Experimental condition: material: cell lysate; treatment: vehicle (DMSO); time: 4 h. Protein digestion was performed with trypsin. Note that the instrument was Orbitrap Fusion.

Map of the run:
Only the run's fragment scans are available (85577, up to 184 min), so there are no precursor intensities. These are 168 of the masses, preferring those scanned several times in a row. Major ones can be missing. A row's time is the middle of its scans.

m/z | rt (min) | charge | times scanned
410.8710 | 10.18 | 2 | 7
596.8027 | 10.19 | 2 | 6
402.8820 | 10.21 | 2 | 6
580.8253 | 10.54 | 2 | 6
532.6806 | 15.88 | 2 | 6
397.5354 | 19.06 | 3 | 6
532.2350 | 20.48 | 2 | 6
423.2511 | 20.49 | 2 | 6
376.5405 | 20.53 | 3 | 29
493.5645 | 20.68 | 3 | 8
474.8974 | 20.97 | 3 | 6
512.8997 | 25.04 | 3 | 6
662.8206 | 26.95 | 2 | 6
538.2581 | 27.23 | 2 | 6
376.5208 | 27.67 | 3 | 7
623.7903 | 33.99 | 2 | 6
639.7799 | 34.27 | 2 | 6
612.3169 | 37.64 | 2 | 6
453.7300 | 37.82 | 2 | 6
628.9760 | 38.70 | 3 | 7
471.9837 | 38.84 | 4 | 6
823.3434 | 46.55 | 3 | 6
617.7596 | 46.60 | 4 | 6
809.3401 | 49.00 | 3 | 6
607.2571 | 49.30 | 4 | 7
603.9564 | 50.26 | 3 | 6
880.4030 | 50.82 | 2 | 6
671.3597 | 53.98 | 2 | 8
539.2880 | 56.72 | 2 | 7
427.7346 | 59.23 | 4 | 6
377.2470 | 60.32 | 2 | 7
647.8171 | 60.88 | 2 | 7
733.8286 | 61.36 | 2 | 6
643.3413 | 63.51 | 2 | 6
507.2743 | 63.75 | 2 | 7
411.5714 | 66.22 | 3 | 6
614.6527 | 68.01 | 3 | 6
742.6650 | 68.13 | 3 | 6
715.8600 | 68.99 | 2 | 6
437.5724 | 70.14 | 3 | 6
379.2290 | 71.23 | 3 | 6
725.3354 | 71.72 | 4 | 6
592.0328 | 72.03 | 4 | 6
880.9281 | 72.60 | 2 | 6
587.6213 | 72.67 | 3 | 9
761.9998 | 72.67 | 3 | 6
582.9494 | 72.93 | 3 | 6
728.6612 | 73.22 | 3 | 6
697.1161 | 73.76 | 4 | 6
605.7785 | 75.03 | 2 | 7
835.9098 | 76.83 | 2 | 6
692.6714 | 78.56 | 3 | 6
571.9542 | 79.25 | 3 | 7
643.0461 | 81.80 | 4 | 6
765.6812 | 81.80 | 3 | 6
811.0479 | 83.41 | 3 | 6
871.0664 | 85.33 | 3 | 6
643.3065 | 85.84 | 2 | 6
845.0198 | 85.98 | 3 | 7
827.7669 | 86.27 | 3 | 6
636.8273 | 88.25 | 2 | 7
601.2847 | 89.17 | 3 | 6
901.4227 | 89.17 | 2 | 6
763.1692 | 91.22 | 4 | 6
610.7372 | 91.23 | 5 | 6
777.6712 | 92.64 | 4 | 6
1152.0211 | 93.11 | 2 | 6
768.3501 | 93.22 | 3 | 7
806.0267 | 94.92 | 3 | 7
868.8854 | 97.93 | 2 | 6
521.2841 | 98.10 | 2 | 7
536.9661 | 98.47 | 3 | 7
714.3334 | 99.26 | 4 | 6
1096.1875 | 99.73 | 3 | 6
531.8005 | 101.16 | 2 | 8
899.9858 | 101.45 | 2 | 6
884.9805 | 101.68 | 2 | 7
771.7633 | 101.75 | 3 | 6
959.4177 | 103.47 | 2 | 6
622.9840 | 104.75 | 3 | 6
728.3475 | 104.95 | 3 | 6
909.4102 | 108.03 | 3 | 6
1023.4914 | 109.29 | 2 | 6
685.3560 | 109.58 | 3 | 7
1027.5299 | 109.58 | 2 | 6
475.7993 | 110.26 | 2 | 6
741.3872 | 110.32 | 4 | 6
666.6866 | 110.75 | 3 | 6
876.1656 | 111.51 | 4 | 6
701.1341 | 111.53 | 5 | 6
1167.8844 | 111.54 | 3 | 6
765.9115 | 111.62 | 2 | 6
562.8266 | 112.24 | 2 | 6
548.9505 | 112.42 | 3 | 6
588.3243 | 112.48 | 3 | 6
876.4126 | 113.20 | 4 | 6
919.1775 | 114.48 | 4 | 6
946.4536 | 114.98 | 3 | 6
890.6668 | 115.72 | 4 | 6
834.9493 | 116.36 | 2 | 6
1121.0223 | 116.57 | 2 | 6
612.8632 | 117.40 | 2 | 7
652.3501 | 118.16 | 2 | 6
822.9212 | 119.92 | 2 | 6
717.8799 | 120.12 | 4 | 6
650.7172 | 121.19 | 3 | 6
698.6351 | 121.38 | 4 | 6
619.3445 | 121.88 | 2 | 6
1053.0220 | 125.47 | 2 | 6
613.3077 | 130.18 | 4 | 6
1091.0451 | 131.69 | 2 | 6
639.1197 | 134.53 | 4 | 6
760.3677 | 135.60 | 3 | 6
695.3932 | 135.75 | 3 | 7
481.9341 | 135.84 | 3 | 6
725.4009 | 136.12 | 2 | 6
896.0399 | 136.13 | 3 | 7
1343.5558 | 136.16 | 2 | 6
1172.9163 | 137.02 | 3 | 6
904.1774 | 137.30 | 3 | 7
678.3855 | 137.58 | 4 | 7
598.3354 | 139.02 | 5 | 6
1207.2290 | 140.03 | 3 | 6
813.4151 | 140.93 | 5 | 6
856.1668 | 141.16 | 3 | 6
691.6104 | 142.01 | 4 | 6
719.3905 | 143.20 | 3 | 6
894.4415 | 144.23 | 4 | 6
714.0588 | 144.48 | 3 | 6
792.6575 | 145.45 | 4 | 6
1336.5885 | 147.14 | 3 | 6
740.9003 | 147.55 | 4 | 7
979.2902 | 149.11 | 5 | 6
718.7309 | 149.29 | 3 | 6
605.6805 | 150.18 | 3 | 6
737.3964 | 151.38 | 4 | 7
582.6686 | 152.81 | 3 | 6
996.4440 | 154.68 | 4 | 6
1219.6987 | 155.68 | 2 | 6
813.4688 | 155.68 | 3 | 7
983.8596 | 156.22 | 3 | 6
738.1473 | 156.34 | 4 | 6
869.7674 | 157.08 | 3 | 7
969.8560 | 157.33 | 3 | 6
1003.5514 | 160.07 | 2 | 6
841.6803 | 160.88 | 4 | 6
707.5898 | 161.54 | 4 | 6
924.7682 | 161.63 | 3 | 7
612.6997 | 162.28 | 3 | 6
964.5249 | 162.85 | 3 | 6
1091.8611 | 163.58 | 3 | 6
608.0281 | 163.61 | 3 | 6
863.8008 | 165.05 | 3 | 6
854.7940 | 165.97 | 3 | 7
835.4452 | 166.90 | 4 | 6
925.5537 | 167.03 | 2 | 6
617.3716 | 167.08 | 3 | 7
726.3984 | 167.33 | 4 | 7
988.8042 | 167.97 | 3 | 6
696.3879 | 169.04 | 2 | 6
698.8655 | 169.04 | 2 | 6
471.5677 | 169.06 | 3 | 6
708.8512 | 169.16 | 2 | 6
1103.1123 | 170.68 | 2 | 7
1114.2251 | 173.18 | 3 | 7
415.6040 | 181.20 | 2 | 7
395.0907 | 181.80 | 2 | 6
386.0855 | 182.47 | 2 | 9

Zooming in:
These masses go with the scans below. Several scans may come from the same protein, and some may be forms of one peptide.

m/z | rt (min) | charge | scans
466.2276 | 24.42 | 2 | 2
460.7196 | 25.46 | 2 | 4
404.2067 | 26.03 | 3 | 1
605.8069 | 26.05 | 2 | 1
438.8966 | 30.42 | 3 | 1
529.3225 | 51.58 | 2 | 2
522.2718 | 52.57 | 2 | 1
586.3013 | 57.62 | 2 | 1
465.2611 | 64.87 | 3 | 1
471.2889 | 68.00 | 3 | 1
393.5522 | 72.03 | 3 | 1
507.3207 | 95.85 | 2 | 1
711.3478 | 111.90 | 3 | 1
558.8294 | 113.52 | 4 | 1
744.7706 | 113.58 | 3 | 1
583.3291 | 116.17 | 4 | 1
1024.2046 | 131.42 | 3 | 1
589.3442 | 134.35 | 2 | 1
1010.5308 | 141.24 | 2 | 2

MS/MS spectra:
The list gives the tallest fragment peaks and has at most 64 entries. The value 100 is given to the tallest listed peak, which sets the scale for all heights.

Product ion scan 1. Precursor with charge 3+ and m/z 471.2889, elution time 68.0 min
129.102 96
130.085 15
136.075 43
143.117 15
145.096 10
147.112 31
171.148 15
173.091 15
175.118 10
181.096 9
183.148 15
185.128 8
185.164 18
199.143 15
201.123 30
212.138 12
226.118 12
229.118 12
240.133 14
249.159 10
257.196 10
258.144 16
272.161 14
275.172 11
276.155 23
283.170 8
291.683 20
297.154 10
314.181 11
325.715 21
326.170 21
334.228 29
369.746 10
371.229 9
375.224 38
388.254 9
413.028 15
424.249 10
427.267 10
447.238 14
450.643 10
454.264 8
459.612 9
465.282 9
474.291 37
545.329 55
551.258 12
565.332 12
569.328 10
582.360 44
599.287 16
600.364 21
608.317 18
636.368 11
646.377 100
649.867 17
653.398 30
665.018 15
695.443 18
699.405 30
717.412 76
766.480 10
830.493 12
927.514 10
ID: KKPIDIATAVVEK (confident)
From: Arginine--tRNA ligase (argS, A0ABV1DBB9, Enterocloster hominis)
Fragment assignments: 129.102 is b2++, 130.085 is y1-NH3, 145.096 is internal AT-CO, 147.112 is y1, 171.148 is internal VV-CO, 173.091 is internal AT, 185.128 is internal IA, 199.143 is internal VV, 201.123 is internal ID-CO, 229.118 is internal ID, 257.196 is b2, 258.144 is y2-H2O, 272.161 is internal TAV, 276.155 is y2, 283.170 is b5-NH3++, 291.683 is b5++, 326.170 is internal PID, 371.229 is internal TAVV, 375.224 is y3, 454.264 is internal KPID, 465.282 is p-H2O+++, 474.291 is y4, 545.329 is y5, 565.332 is b5-NH3, 569.328 is y11-H2O++, 582.360 is b5, 646.377 is y6, 695.443 is b6, 699.405 is y7-H2O, 717.412 is y7, 766.480 is b7, 830.493 is y8, 927.514 is y9-H2O

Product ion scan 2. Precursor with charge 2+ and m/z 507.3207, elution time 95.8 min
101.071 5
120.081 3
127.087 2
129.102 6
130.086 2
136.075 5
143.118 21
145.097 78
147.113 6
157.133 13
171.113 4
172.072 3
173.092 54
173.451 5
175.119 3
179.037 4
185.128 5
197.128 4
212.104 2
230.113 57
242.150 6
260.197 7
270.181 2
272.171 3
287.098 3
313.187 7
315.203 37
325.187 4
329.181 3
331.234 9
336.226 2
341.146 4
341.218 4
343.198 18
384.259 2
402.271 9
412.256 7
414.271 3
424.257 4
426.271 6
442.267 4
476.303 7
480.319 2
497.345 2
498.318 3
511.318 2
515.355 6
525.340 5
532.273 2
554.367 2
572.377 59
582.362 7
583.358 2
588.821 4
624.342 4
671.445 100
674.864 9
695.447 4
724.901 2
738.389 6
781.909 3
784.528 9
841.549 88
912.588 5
ID: TAGIVGLAALK (confident)
From: Arginine--tRNA ligase (argS, A0ABV1DBB9, Enterocloster hominis)
Fragment assignments: 129.102 is y1-H2O, 130.086 is y1-NH3, 143.118 is internal GI-CO, 145.097 is a2, 147.113 is y1, 157.133 is internal LA-CO, 171.113 is internal GI, 173.092 is b2, 185.128 is internal LA, 212.104 is b3-H2O, 230.113 is b3, 242.150 is internal AGI, 260.197 is y2, 270.181 is internal GIV, 313.187 is internal GLAA, 315.203 is a4, 325.187 is b4-H2O, 331.234 is y3, 336.226 is y7++, 341.218 is internal AGIV, 343.198 is b4, 384.259 is y8-NH3++, 402.271 is y4, 414.271 is a5, 424.257 is b5-H2O, 442.267 is b5, 498.318 is p-H2O++, 515.355 is y5, 572.377 is y6, 671.445 is y7, 784.528 is y8, 841.549 is y9, 912.588 is y10

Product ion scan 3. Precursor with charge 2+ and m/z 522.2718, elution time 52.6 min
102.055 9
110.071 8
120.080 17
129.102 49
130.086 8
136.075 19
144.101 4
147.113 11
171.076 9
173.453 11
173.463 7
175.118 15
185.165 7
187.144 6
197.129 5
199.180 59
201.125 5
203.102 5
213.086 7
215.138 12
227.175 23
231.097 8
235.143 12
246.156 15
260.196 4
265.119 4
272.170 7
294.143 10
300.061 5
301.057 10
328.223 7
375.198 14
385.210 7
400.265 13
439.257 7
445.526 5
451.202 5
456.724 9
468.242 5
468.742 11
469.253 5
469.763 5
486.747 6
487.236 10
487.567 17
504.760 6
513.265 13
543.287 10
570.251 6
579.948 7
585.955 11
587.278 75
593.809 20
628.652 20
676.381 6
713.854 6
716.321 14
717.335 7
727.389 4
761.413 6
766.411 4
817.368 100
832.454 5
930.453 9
ID: ILTEPDEAR (confident)
From: Arginine--tRNA ligase (argS, A0ABV1DBB9, Enterocloster hominis)
Fragment assignments: 102.055 is E immonium, 175.118 is y1, 187.144 is internal LT-CO, 197.129 is internal LT-H2O, 199.180 is a2, 203.102 is internal TE-CO, 213.086 is internal PD, 215.138 is internal LT, 227.175 is b2, 231.097 is internal TE, 246.156 is y2, 294.143 is y5++, 328.223 is b3, 375.198 is y3, 439.257 is b4-H2O, 456.724 is y8-H2O++, 513.265 is p-H2O++, 570.251 is y5-NH3, 587.278 is y5, 716.321 is y6, 817.368 is y7, 930.453 is y8

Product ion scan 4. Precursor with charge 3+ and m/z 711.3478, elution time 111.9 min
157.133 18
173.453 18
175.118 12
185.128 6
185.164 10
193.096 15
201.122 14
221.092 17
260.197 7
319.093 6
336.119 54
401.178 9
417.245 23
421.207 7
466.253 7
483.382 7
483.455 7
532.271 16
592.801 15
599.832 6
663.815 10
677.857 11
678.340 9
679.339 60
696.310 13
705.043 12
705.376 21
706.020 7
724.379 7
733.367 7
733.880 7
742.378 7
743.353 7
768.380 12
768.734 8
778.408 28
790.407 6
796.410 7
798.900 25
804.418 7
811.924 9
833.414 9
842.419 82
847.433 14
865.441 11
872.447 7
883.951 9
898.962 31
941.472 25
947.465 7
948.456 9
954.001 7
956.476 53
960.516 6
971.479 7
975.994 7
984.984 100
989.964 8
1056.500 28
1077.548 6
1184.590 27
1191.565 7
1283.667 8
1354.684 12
ID: YGDLSNQAVKDYVFDIER (confident)
From: Arginine--tRNA ligase (argS, A0ABV1DBB9, Enterocloster hominis)
Fragment assignments: 175.118 is y1, 193.096 is a2, 201.122 is internal LS, 221.092 is b2, 336.119 is b3, 401.178 is internal SNQA, 417.245 is y3, 532.271 is y4, 592.801 is y9++, 677.857 is y11++, 679.339 is y5, 733.367 is y12-NH3++, 778.408 is y6, 798.900 is y13++, 833.414 is y14-H2O++, 842.419 is y14++, 898.962 is y15++, 941.472 is y7, 947.465 is y16-H2O++, 956.476 is y16++, 984.984 is y17++, 1056.500 is y8, 1184.590 is y9, 1191.565 is b11, 1283.667 is y10

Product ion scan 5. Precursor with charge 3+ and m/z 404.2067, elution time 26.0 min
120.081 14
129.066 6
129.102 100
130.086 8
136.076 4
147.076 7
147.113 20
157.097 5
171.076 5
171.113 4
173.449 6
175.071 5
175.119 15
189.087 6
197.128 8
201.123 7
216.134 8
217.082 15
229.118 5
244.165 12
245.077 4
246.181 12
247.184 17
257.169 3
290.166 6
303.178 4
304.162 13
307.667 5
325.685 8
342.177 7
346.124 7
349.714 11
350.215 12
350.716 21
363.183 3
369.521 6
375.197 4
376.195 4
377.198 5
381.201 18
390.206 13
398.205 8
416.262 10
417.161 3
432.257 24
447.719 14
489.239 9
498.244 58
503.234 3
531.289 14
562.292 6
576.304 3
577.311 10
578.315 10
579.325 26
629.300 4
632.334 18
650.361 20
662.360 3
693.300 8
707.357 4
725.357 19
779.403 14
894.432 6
ID: SKTDEAFKER (confident)
From: Arginine--tRNA ligase (argS, A0ABV1DBB9, Enterocloster hominis)
Fragment assignments: 120.081 is F immonium, 175.119 is y1, 216.134 is b2, 290.166 is y4++, 304.162 is y2, 325.685 is y5++, 346.124 is internal TDE, 375.197 is y9+++, 381.201 is y6-H2O++, 390.206 is y6++, 398.205 is p-H2O+++, 417.161 is internal TDEA, 432.257 is y3, 447.719 is y7++, 489.239 is y8-H2O++, 498.244 is y8++, 562.292 is y9++, 579.325 is y4, 650.361 is y5, 779.403 is y6, 894.432 is y7

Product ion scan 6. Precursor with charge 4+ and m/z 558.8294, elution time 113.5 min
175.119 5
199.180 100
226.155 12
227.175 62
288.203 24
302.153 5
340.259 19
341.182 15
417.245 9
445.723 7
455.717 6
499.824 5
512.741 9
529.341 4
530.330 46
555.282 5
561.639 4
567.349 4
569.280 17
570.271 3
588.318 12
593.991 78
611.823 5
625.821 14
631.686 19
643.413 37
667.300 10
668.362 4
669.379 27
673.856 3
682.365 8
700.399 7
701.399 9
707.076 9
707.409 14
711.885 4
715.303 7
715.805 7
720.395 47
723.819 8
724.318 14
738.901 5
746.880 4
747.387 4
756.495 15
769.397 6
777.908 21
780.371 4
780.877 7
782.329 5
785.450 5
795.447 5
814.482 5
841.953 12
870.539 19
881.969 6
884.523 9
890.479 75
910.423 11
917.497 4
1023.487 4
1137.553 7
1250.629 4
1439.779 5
ID: ILLLPKDPNDDKNIILEIR (confident)
From: Peptide chain release factor 1 (prfA, A0A3E2VRQ8, Enterocloster citroniae)
Fragment assignments: 175.119 is y1, 199.180 is a2, 226.155 is internal PK, 227.175 is b2, 288.203 is y2, 340.259 is b3, 341.182 is internal PKD, 417.245 is y3, 499.824 is y8++, 530.330 is y4, 561.639 is y14+++, 593.991 is y15+++, 631.686 is y16+++, 643.413 is y5, 667.300 is internal PKDPND, 669.379 is y17+++, 707.076 is y18+++, 707.409 is y18+++ iso1, 711.885 is y12-NH3++, 720.395 is y12++, 738.901 is b13++, 756.495 is y6, 769.397 is y13-NH3++, 777.908 is y13++, 795.447 is b14++, 841.953 is y14++, 870.539 is y7, 881.969 is y15-NH3++, 890.479 is y15++, 1439.779 is y12

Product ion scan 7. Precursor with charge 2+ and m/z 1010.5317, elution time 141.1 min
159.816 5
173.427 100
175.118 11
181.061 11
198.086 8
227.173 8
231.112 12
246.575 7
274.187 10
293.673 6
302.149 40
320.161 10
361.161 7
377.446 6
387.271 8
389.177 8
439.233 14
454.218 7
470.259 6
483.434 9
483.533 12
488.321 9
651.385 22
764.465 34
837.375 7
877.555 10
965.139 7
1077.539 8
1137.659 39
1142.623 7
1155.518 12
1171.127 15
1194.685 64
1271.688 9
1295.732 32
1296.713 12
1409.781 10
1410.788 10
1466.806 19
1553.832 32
ID: FTAFSGNTGPYILYTIVR (confident)
From: Arginine--tRNA ligase (argS, A0ABV1DBB9, Enterocloster hominis)
Fragment assignments: 175.118 is y1, 227.173 is internal IL, 231.112 is b2-H2O, 274.187 is y2, 302.149 is b3-H2O, 320.161 is b3, 387.271 is y3, 488.321 is y4, 651.385 is y5, 764.465 is y6, 877.555 is y7, 1137.659 is y9, 1194.685 is y10, 1295.732 is y11, 1409.781 is y12, 1410.788 is y12 iso1, 1466.806 is y13, 1553.832 is y14

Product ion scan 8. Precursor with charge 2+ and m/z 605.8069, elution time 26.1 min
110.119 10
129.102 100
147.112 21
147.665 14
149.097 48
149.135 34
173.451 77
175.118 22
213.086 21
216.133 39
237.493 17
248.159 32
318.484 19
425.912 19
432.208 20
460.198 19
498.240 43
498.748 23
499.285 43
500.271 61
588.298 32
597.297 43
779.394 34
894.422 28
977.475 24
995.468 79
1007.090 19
The same neutral mass as scan 5, at another charge and at about the same time. Shared peaks include scan 5's b2, y1, y6, y7 and y8++.
ID: SKTDEAFKER (fairly confident)
From: Arginine--tRNA ligase (argS, A0ABV1DBB9, Enterocloster hominis)
Fragment assignments: 175.118 is y1, 216.133 is b2, 432.208 is b4, 498.240 is y8++, 597.297 is p-NH3++, 779.394 is y6, 894.422 is y7, 977.475 is y8-H2O, 995.468 is y8

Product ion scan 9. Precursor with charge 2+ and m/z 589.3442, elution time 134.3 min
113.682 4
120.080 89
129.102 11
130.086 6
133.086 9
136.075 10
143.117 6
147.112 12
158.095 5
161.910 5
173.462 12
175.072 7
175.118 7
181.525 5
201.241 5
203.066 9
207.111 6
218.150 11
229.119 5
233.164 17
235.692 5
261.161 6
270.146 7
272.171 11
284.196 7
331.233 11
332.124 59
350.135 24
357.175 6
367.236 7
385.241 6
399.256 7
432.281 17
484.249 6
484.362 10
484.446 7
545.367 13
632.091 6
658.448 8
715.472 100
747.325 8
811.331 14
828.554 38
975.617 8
ID: DSFIGLITLAK (confident)
From: Arginine--tRNA ligase (argS, A0ABV1DBB9, Enterocloster hominis)
Fragment assignments: 120.080 is F immonium, 129.102 is y1-H2O, 130.086 is y1-NH3, 147.112 is y1, 175.072 is a2, 203.066 is b2, 218.150 is y2, 233.164 is internal FI-CO, 261.161 is internal FI, 284.196 is internal IGL, 331.233 is y3, 332.124 is b3-H2O, 350.135 is b3, 385.241 is internal GLIT, 432.281 is y4, 545.367 is y5, 658.448 is y6, 715.472 is y7, 828.554 is y8, 975.617 is y9

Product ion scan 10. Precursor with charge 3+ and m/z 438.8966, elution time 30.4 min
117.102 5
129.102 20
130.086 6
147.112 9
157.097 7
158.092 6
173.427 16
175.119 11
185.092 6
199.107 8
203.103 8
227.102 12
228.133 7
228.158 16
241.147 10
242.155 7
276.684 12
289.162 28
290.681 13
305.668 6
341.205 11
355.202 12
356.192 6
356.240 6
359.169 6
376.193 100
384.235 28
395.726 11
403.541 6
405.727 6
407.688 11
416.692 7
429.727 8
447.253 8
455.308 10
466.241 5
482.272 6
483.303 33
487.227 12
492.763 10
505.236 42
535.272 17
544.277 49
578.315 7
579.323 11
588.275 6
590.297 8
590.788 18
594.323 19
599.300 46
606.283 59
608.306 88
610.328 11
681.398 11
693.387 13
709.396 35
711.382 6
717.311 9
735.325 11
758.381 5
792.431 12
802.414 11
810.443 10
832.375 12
ID: VQRVPETESGGR (confident)
From: Peptide chain release factor 1 (prfA, A0A3E2VRQ8, Enterocloster citroniae)
Fragment assignments: 158.092 is y1-NH3, 175.119 is y1, 199.107 is internal PE-CO, 227.102 is internal PE, 228.133 is b2, 242.155 is b4++, 289.162 is y3, 290.681 is b5++, 355.202 is b6++, 356.240 is a3, 359.169 is y4-NH3, 376.193 is y4, 384.235 is b3, 405.727 is b7++, 407.688 is y8-H2O++, 416.692 is y8++, 455.308 is a4, 482.272 is internal RVPE, 483.303 is b4, 487.227 is y5-H2O, 505.236 is y5, 535.272 is y10-H2O++, 544.277 is y10++, 588.275 is y6-H2O, 599.300 is y11-H2O++, 606.283 is y6, 608.306 is y11++, 681.398 is a6, 709.396 is b6, 717.311 is y7-H2O, 735.325 is y7, 792.431 is b7-H2O, 810.443 is b7, 832.375 is y8

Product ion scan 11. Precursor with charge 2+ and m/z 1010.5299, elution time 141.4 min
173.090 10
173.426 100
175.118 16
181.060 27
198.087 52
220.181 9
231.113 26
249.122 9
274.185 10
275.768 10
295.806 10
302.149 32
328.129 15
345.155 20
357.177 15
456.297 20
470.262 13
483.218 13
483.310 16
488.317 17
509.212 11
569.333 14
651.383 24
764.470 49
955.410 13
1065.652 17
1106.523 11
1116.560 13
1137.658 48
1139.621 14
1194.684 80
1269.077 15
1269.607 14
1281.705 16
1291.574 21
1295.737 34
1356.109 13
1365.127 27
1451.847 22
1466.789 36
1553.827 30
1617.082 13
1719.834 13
The same precursor as scan 7 and at about the same time. Recurring here: scan 7's y4, y5, y6, y9, y10, y11, y13 and y14.
ID: FTAFSGNTGPYILYTIVR (confident)
From: Arginine--tRNA ligase (argS, A0ABV1DBB9, Enterocloster hominis)
Fragment assignments: 173.090 is internal TA, 175.118 is y1, 231.113 is b2-H2O, 249.122 is b2, 274.185 is y2, 302.149 is b3-H2O, 488.317 is y4, 569.333 is y9++, 651.383 is y5, 764.470 is y6, 1137.658 is y9, 1194.684 is y10, 1295.737 is y11, 1466.789 is y13, 1553.827 is y14

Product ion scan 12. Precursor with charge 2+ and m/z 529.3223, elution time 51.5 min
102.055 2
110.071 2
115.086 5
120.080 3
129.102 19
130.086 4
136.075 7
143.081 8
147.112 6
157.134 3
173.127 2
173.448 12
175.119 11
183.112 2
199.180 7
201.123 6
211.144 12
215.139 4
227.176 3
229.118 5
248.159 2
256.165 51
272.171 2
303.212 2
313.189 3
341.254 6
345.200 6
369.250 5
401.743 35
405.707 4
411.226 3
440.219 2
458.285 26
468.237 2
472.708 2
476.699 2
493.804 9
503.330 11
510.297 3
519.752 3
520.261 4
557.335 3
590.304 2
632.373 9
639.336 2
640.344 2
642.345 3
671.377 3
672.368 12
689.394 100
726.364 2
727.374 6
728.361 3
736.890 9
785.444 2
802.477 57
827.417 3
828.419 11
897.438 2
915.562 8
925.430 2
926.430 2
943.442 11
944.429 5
ID: AAIIGESIKR (confident)
From: Arginine--tRNA ligase (argS, A0ABV1DBB9, Enterocloster hominis)
Fragment assignments: 102.055 is E immonium, 115.086 is a2, 143.081 is b2, 173.127 is internal SI-CO, 175.119 is y1, 183.112 is internal SI-H2O, 199.180 is internal II-CO, 201.123 is internal SI, 227.176 is internal II, 256.165 is b3, 303.212 is y2, 341.254 is a4, 345.200 is y6++, 369.250 is b4, 401.743 is y7++, 458.285 is y8++, 493.804 is y9++, 503.330 is y4, 632.373 is y5, 642.345 is b7, 671.377 is y6-H2O, 672.368 is y6-NH3, 689.394 is y6, 785.444 is y7-NH3, 802.477 is y7, 915.562 is y8

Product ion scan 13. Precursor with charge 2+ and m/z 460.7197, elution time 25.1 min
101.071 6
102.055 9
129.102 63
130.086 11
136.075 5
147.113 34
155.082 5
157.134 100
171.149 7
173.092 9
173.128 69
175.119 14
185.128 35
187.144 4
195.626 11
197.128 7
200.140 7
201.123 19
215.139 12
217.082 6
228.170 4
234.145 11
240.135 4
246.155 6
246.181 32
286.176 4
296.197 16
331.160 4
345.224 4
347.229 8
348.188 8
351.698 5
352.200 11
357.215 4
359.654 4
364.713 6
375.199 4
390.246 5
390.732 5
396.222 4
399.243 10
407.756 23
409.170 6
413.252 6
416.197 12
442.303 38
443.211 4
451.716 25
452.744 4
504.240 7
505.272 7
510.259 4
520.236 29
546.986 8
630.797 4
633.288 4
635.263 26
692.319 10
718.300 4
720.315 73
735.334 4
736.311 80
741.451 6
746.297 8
ID: TVSEEEAR (confident)
From: Arginine--tRNA ligase (argS, A0ABV1DBB9, Enterocloster hominis)
Fragment assignments: 102.055 is E immonium, 173.128 is a2, 175.119 is y1, 201.123 is b2, 246.155 is y2, 375.199 is y3, 451.716 is p-H2O++, 504.240 is y4, 633.288 is y5, 720.315 is y6

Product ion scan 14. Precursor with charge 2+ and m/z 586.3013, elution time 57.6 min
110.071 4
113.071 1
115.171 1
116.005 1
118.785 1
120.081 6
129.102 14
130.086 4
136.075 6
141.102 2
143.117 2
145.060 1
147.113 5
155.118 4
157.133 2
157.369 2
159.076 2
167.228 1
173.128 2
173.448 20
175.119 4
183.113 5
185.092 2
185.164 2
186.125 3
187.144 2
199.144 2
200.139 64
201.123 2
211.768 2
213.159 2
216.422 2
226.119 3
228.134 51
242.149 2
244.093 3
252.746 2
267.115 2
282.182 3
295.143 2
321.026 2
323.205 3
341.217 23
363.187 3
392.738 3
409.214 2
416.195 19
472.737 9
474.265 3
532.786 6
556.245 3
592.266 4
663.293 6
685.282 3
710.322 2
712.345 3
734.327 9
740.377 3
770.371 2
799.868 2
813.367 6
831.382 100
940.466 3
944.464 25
ID: NILPAANDSEK (confident)
From: Arginine--tRNA ligase (argS, A0ABV1DBB9, Enterocloster hominis)
Fragment assignments: 129.102 is y1-H2O, 130.086 is y1-NH3, 147.113 is y1, 200.139 is a2, 228.134 is b2, 282.182 is internal LPA, 323.205 is b3-H2O, 341.217 is b3, 363.187 is y3, 416.195 is y8++, 472.737 is y9++, 663.293 is y6, 734.327 is y7, 813.367 is y8-H2O, 831.382 is y8, 944.464 is y9

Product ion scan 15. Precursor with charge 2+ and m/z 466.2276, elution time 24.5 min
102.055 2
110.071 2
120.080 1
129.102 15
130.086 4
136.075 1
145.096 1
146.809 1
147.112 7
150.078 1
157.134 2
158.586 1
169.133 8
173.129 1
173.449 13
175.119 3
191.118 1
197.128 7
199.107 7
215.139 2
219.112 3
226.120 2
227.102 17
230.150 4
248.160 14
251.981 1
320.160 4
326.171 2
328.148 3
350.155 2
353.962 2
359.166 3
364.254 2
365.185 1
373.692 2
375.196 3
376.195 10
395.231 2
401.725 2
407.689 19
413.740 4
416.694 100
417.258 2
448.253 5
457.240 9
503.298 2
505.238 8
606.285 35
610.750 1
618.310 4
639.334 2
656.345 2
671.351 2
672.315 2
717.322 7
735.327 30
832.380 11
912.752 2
Compared with scan 10, this peptide measures about 383.23 Da lighter. Recurring here: scan 10's y1, y4, y5, y6, y7, y8 and y8++. Moved by the same mass: scan 10's b6 to 326.171 (b3 here).
ID: VPETESGGR (confident)
From: Peptide chain release factor 1 (prfA, A0A3E2VRQ8, Enterocloster citroniae)
Fragment assignments: 102.055 is E immonium, 169.133 is a2, 175.119 is y1, 197.128 is b2, 199.107 is internal PE-CO, 227.102 is internal PE, 326.171 is b3, 328.148 is internal PET, 359.166 is y4-NH3, 376.195 is y4, 407.689 is y8-H2O++, 416.694 is y8++, 505.238 is y5, 606.285 is y6, 717.322 is y7-H2O, 735.327 is y7, 832.380 is y8

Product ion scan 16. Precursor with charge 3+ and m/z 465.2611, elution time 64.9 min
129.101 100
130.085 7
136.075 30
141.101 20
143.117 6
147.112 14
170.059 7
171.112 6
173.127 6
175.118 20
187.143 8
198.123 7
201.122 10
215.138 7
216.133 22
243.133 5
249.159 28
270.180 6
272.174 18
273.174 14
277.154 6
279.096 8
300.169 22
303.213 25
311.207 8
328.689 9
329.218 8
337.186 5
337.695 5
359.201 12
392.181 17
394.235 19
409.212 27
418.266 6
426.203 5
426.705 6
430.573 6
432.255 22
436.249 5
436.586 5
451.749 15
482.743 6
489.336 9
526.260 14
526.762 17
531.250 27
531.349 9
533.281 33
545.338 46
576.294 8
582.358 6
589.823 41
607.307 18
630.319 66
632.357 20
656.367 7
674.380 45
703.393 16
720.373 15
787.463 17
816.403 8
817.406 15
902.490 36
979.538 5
ID: SKLYDIELEKR (confident)
From: Peptide chain release factor 1 (prfA, A0A3E2VRQ8, Enterocloster citroniae)
Fragment assignments: 136.075 is Y immonium, 175.118 is y1, 198.123 is b2-H2O, 215.138 is internal IE-CO, 216.133 is b2, 243.133 is internal IE, 249.159 is internal LY-CO, 273.174 is y4++, 277.154 is internal LY, 279.096 is internal YD, 303.213 is y2, 311.207 is b3-H2O, 328.689 is y5-H2O++, 329.218 is b3, 337.695 is y5++, 392.181 is internal LYD, 394.235 is y6++, 432.255 is y3, 436.249 is y10+++, 436.586 is y10+++ iso1, 451.749 is y7++, 533.281 is y8++, 545.338 is y4, 589.823 is y9++, 607.307 is b5, 656.367 is y5-H2O, 674.380 is y5, 787.463 is y6, 902.490 is y7

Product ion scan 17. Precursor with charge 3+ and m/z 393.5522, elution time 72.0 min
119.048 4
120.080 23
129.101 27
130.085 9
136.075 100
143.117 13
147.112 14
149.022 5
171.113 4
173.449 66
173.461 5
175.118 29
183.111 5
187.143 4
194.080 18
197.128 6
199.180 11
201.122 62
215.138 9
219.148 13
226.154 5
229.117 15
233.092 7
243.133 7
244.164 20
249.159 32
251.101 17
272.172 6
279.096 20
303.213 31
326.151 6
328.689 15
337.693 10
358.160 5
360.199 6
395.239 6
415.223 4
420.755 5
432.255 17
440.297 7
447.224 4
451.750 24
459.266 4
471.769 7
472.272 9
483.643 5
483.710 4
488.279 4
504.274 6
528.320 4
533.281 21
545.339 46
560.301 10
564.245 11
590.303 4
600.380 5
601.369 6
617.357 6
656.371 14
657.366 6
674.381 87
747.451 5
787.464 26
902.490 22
Compared with scan 16, the neutral mass is about 215.13 Da lighter. Recurring here: that scan's y3, y4, y5, y5++, y6, y7, y7++ and y8++.
ID: LYDIELEKR (confident)
From: Peptide chain release factor 1 (prfA, A0A3E2VRQ8, Enterocloster citroniae)
Fragment assignments: 136.075 is Y immonium, 175.118 is y1, 201.122 is internal DI-CO, 215.138 is internal IE-CO, 229.117 is internal DI, 243.133 is internal IE, 249.159 is a2, 251.101 is internal YD-CO, 279.096 is internal YD, 303.213 is y2, 328.689 is y5-H2O++, 337.693 is y5++, 358.160 is internal DIE, 432.255 is y3, 451.750 is y7++, 533.281 is y8++, 545.339 is y4, 656.371 is y5-H2O, 674.381 is y5, 787.464 is y6, 902.490 is y7

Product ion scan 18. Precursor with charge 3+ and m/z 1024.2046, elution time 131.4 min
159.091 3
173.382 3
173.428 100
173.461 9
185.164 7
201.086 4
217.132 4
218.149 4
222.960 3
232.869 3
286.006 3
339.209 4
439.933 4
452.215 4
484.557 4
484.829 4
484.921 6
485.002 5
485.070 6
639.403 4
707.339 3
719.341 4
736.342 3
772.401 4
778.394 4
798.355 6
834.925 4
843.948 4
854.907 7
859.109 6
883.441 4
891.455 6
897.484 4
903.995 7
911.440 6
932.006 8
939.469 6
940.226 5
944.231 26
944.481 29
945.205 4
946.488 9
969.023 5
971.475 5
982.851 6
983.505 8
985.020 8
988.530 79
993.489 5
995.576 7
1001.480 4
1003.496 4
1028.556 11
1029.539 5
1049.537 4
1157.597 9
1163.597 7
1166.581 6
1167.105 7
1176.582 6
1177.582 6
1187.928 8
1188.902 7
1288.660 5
ID: unknown

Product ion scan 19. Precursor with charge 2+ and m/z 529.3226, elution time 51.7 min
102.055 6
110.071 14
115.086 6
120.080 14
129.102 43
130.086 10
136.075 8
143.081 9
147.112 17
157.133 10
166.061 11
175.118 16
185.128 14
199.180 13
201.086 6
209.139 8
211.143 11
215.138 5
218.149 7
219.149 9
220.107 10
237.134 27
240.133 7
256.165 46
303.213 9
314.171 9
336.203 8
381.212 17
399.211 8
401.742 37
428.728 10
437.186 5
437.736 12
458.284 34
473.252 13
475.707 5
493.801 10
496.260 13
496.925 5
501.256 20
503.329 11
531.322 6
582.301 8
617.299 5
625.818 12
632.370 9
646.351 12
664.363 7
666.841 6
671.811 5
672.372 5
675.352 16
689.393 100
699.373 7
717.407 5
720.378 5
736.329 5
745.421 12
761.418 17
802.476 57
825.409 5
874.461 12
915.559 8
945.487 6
The same precursor as scan 12 and at about the same time. The peaks in common include that scan's y4, y5, y6, y7, y7++, y8, y8++ and y9++.
ID: AAIIGESIKR (confident)
From: Arginine--tRNA ligase (argS, A0ABV1DBB9, Enterocloster hominis)
Fragment assignments: 102.055 is E immonium, 115.086 is a2, 143.081 is b2, 157.133 is internal AI-CO, 175.118 is y1, 185.128 is internal AI, 256.165 is b3, 303.213 is y2, 401.742 is y7++, 458.284 is y8++, 493.801 is y9++, 503.329 is y4, 632.370 is y5, 672.372 is y6-NH3, 689.393 is y6, 802.476 is y7, 915.559 is y8
Probable co-eluting peptide: VHVHTNHPGLAFEK, charge 3, m/z 529.28; its peaks: 147.112 is y1, 237.134 is b2, 336.203 is b3, 664.363 is y6, 761.418 is y7, 825.409 is b7

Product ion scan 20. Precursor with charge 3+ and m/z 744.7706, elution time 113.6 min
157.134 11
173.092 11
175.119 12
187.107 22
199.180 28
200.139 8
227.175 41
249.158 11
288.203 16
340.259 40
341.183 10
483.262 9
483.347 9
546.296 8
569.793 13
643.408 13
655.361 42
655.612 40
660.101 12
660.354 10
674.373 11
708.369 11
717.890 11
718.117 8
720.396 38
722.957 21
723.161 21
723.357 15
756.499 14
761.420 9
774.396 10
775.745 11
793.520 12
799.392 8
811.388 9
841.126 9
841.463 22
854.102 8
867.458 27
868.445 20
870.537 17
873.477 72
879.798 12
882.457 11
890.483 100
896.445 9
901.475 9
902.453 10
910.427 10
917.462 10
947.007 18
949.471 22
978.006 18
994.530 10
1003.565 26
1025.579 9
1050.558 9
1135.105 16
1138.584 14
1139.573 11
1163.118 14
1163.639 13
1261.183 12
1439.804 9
Same neutral mass as scan 6, at another charge and at about the same time. The peaks in common include scan 6's y1, y2, y5, y6, y7, y12, y12++ and y15++.
ID: ILLLPKDPNDDKNIILEIR (confident)
From: Peptide chain release factor 1 (prfA, A0A3E2VRQ8, Enterocloster citroniae)
Fragment assignments: 175.119 is y1, 199.180 is a2, 227.175 is b2, 288.203 is y2, 340.259 is b3, 341.183 is internal PKD, 643.408 is y5, 720.396 is y12++, 756.499 is y6, 793.520 is b7, 870.537 is y7, 890.483 is y15++, 1003.565 is y17++, 1439.804 is y12

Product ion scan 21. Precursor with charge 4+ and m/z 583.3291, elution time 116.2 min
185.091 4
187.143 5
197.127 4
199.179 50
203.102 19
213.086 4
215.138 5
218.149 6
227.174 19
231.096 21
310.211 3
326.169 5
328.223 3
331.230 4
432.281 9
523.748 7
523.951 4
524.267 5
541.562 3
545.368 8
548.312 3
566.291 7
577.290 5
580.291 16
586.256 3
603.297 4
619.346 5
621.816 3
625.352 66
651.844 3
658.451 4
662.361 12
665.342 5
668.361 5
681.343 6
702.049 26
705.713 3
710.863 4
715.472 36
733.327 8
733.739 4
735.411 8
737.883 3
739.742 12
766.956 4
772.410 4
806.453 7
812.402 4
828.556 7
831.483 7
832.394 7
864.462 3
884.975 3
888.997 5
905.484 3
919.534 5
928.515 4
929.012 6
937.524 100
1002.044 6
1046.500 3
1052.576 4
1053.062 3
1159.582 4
Against scan 9, the neutral mass is about 1152.61 Da heavier. Recurring here: that scan's y2, y3, y4, y5, y6, y7 and y8.
ID: ILTEPDEARKDSFIGLITLAK (confident)
From: Arginine--tRNA ligase (argS, A0ABV1DBB9, Enterocloster hominis)
Fragment assignments: 185.091 is internal PD-CO, 187.143 is internal LT-CO, 197.127 is internal LT-H2O, 199.179 is a2, 203.102 is internal TE-CO, 213.086 is internal PD, 215.138 is internal LT, 218.149 is y2, 227.174 is b2, 231.096 is internal TE, 310.211 is b3-H2O, 328.223 is b3, 331.230 is y3, 432.281 is y4, 545.368 is y5, 625.352 is y17+++, 658.451 is y6, 668.361 is y18+++, 702.049 is y19+++, 715.472 is y7, 739.742 is y20+++, 766.956 is y14++, 828.556 is y8, 831.483 is y15++, 888.997 is y16++, 928.515 is y17-H2O++, 929.012 is y17-NH3++, 937.524 is y17++, 1002.044 is y18++, 1052.576 is y19++

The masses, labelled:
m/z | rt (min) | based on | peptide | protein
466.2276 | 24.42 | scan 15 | VPETESGGR | prfA
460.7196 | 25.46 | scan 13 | TVSEEEAR | argS
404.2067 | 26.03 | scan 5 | SKTDEAFKER | argS
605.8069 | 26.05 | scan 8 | SKTDEAFKER | argS
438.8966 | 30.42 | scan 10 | VQRVPETESGGR | prfA
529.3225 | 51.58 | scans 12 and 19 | AAIIGESIKR | argS
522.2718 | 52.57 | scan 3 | ILTEPDEAR | argS
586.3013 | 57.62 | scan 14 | NILPAANDSEK | argS
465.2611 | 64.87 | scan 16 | SKLYDIELEKR | prfA
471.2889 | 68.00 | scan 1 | KKPIDIATAVVEK | argS
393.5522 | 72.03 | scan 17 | LYDIELEKR | prfA
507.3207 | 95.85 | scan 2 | TAGIVGLAALK | argS
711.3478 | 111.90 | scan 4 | YGDLSNQAVKDYVFDIER | argS
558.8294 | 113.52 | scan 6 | ILLLPKDPNDDKNIILEIR | prfA
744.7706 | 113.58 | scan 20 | ILLLPKDPNDDKNIILEIR | prfA
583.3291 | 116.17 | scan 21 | ILTEPDEARKDSFIGLITLAK | argS
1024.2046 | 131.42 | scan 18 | unlabelled | -
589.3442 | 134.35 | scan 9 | DSFIGLITLAK | argS
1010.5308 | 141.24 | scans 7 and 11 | FTAFSGNTGPYILYTIVR | argS

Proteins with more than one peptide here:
- Scans 1, 2, 3, 4, 5, 7, 8, 9, 11, 12, 13, 14, 19 and 21: 11 peptides of Arginine--tRNA ligase (argS, A0ABV1DBB9, Enterocloster hominis). These scans cover residues 53-65, 169-178, 247-256, 456-463, 465-511, 534-544 and 589-609 of its 627 residues.
- Scans 6, 10, 15, 16, 17 and 20: 5 peptides of Peptide chain release factor 1 (prfA, A0A3E2VRQ8, Enterocloster citroniae). These scans cover residues 97-115, 183-194 and 274-284 of its 357 residues.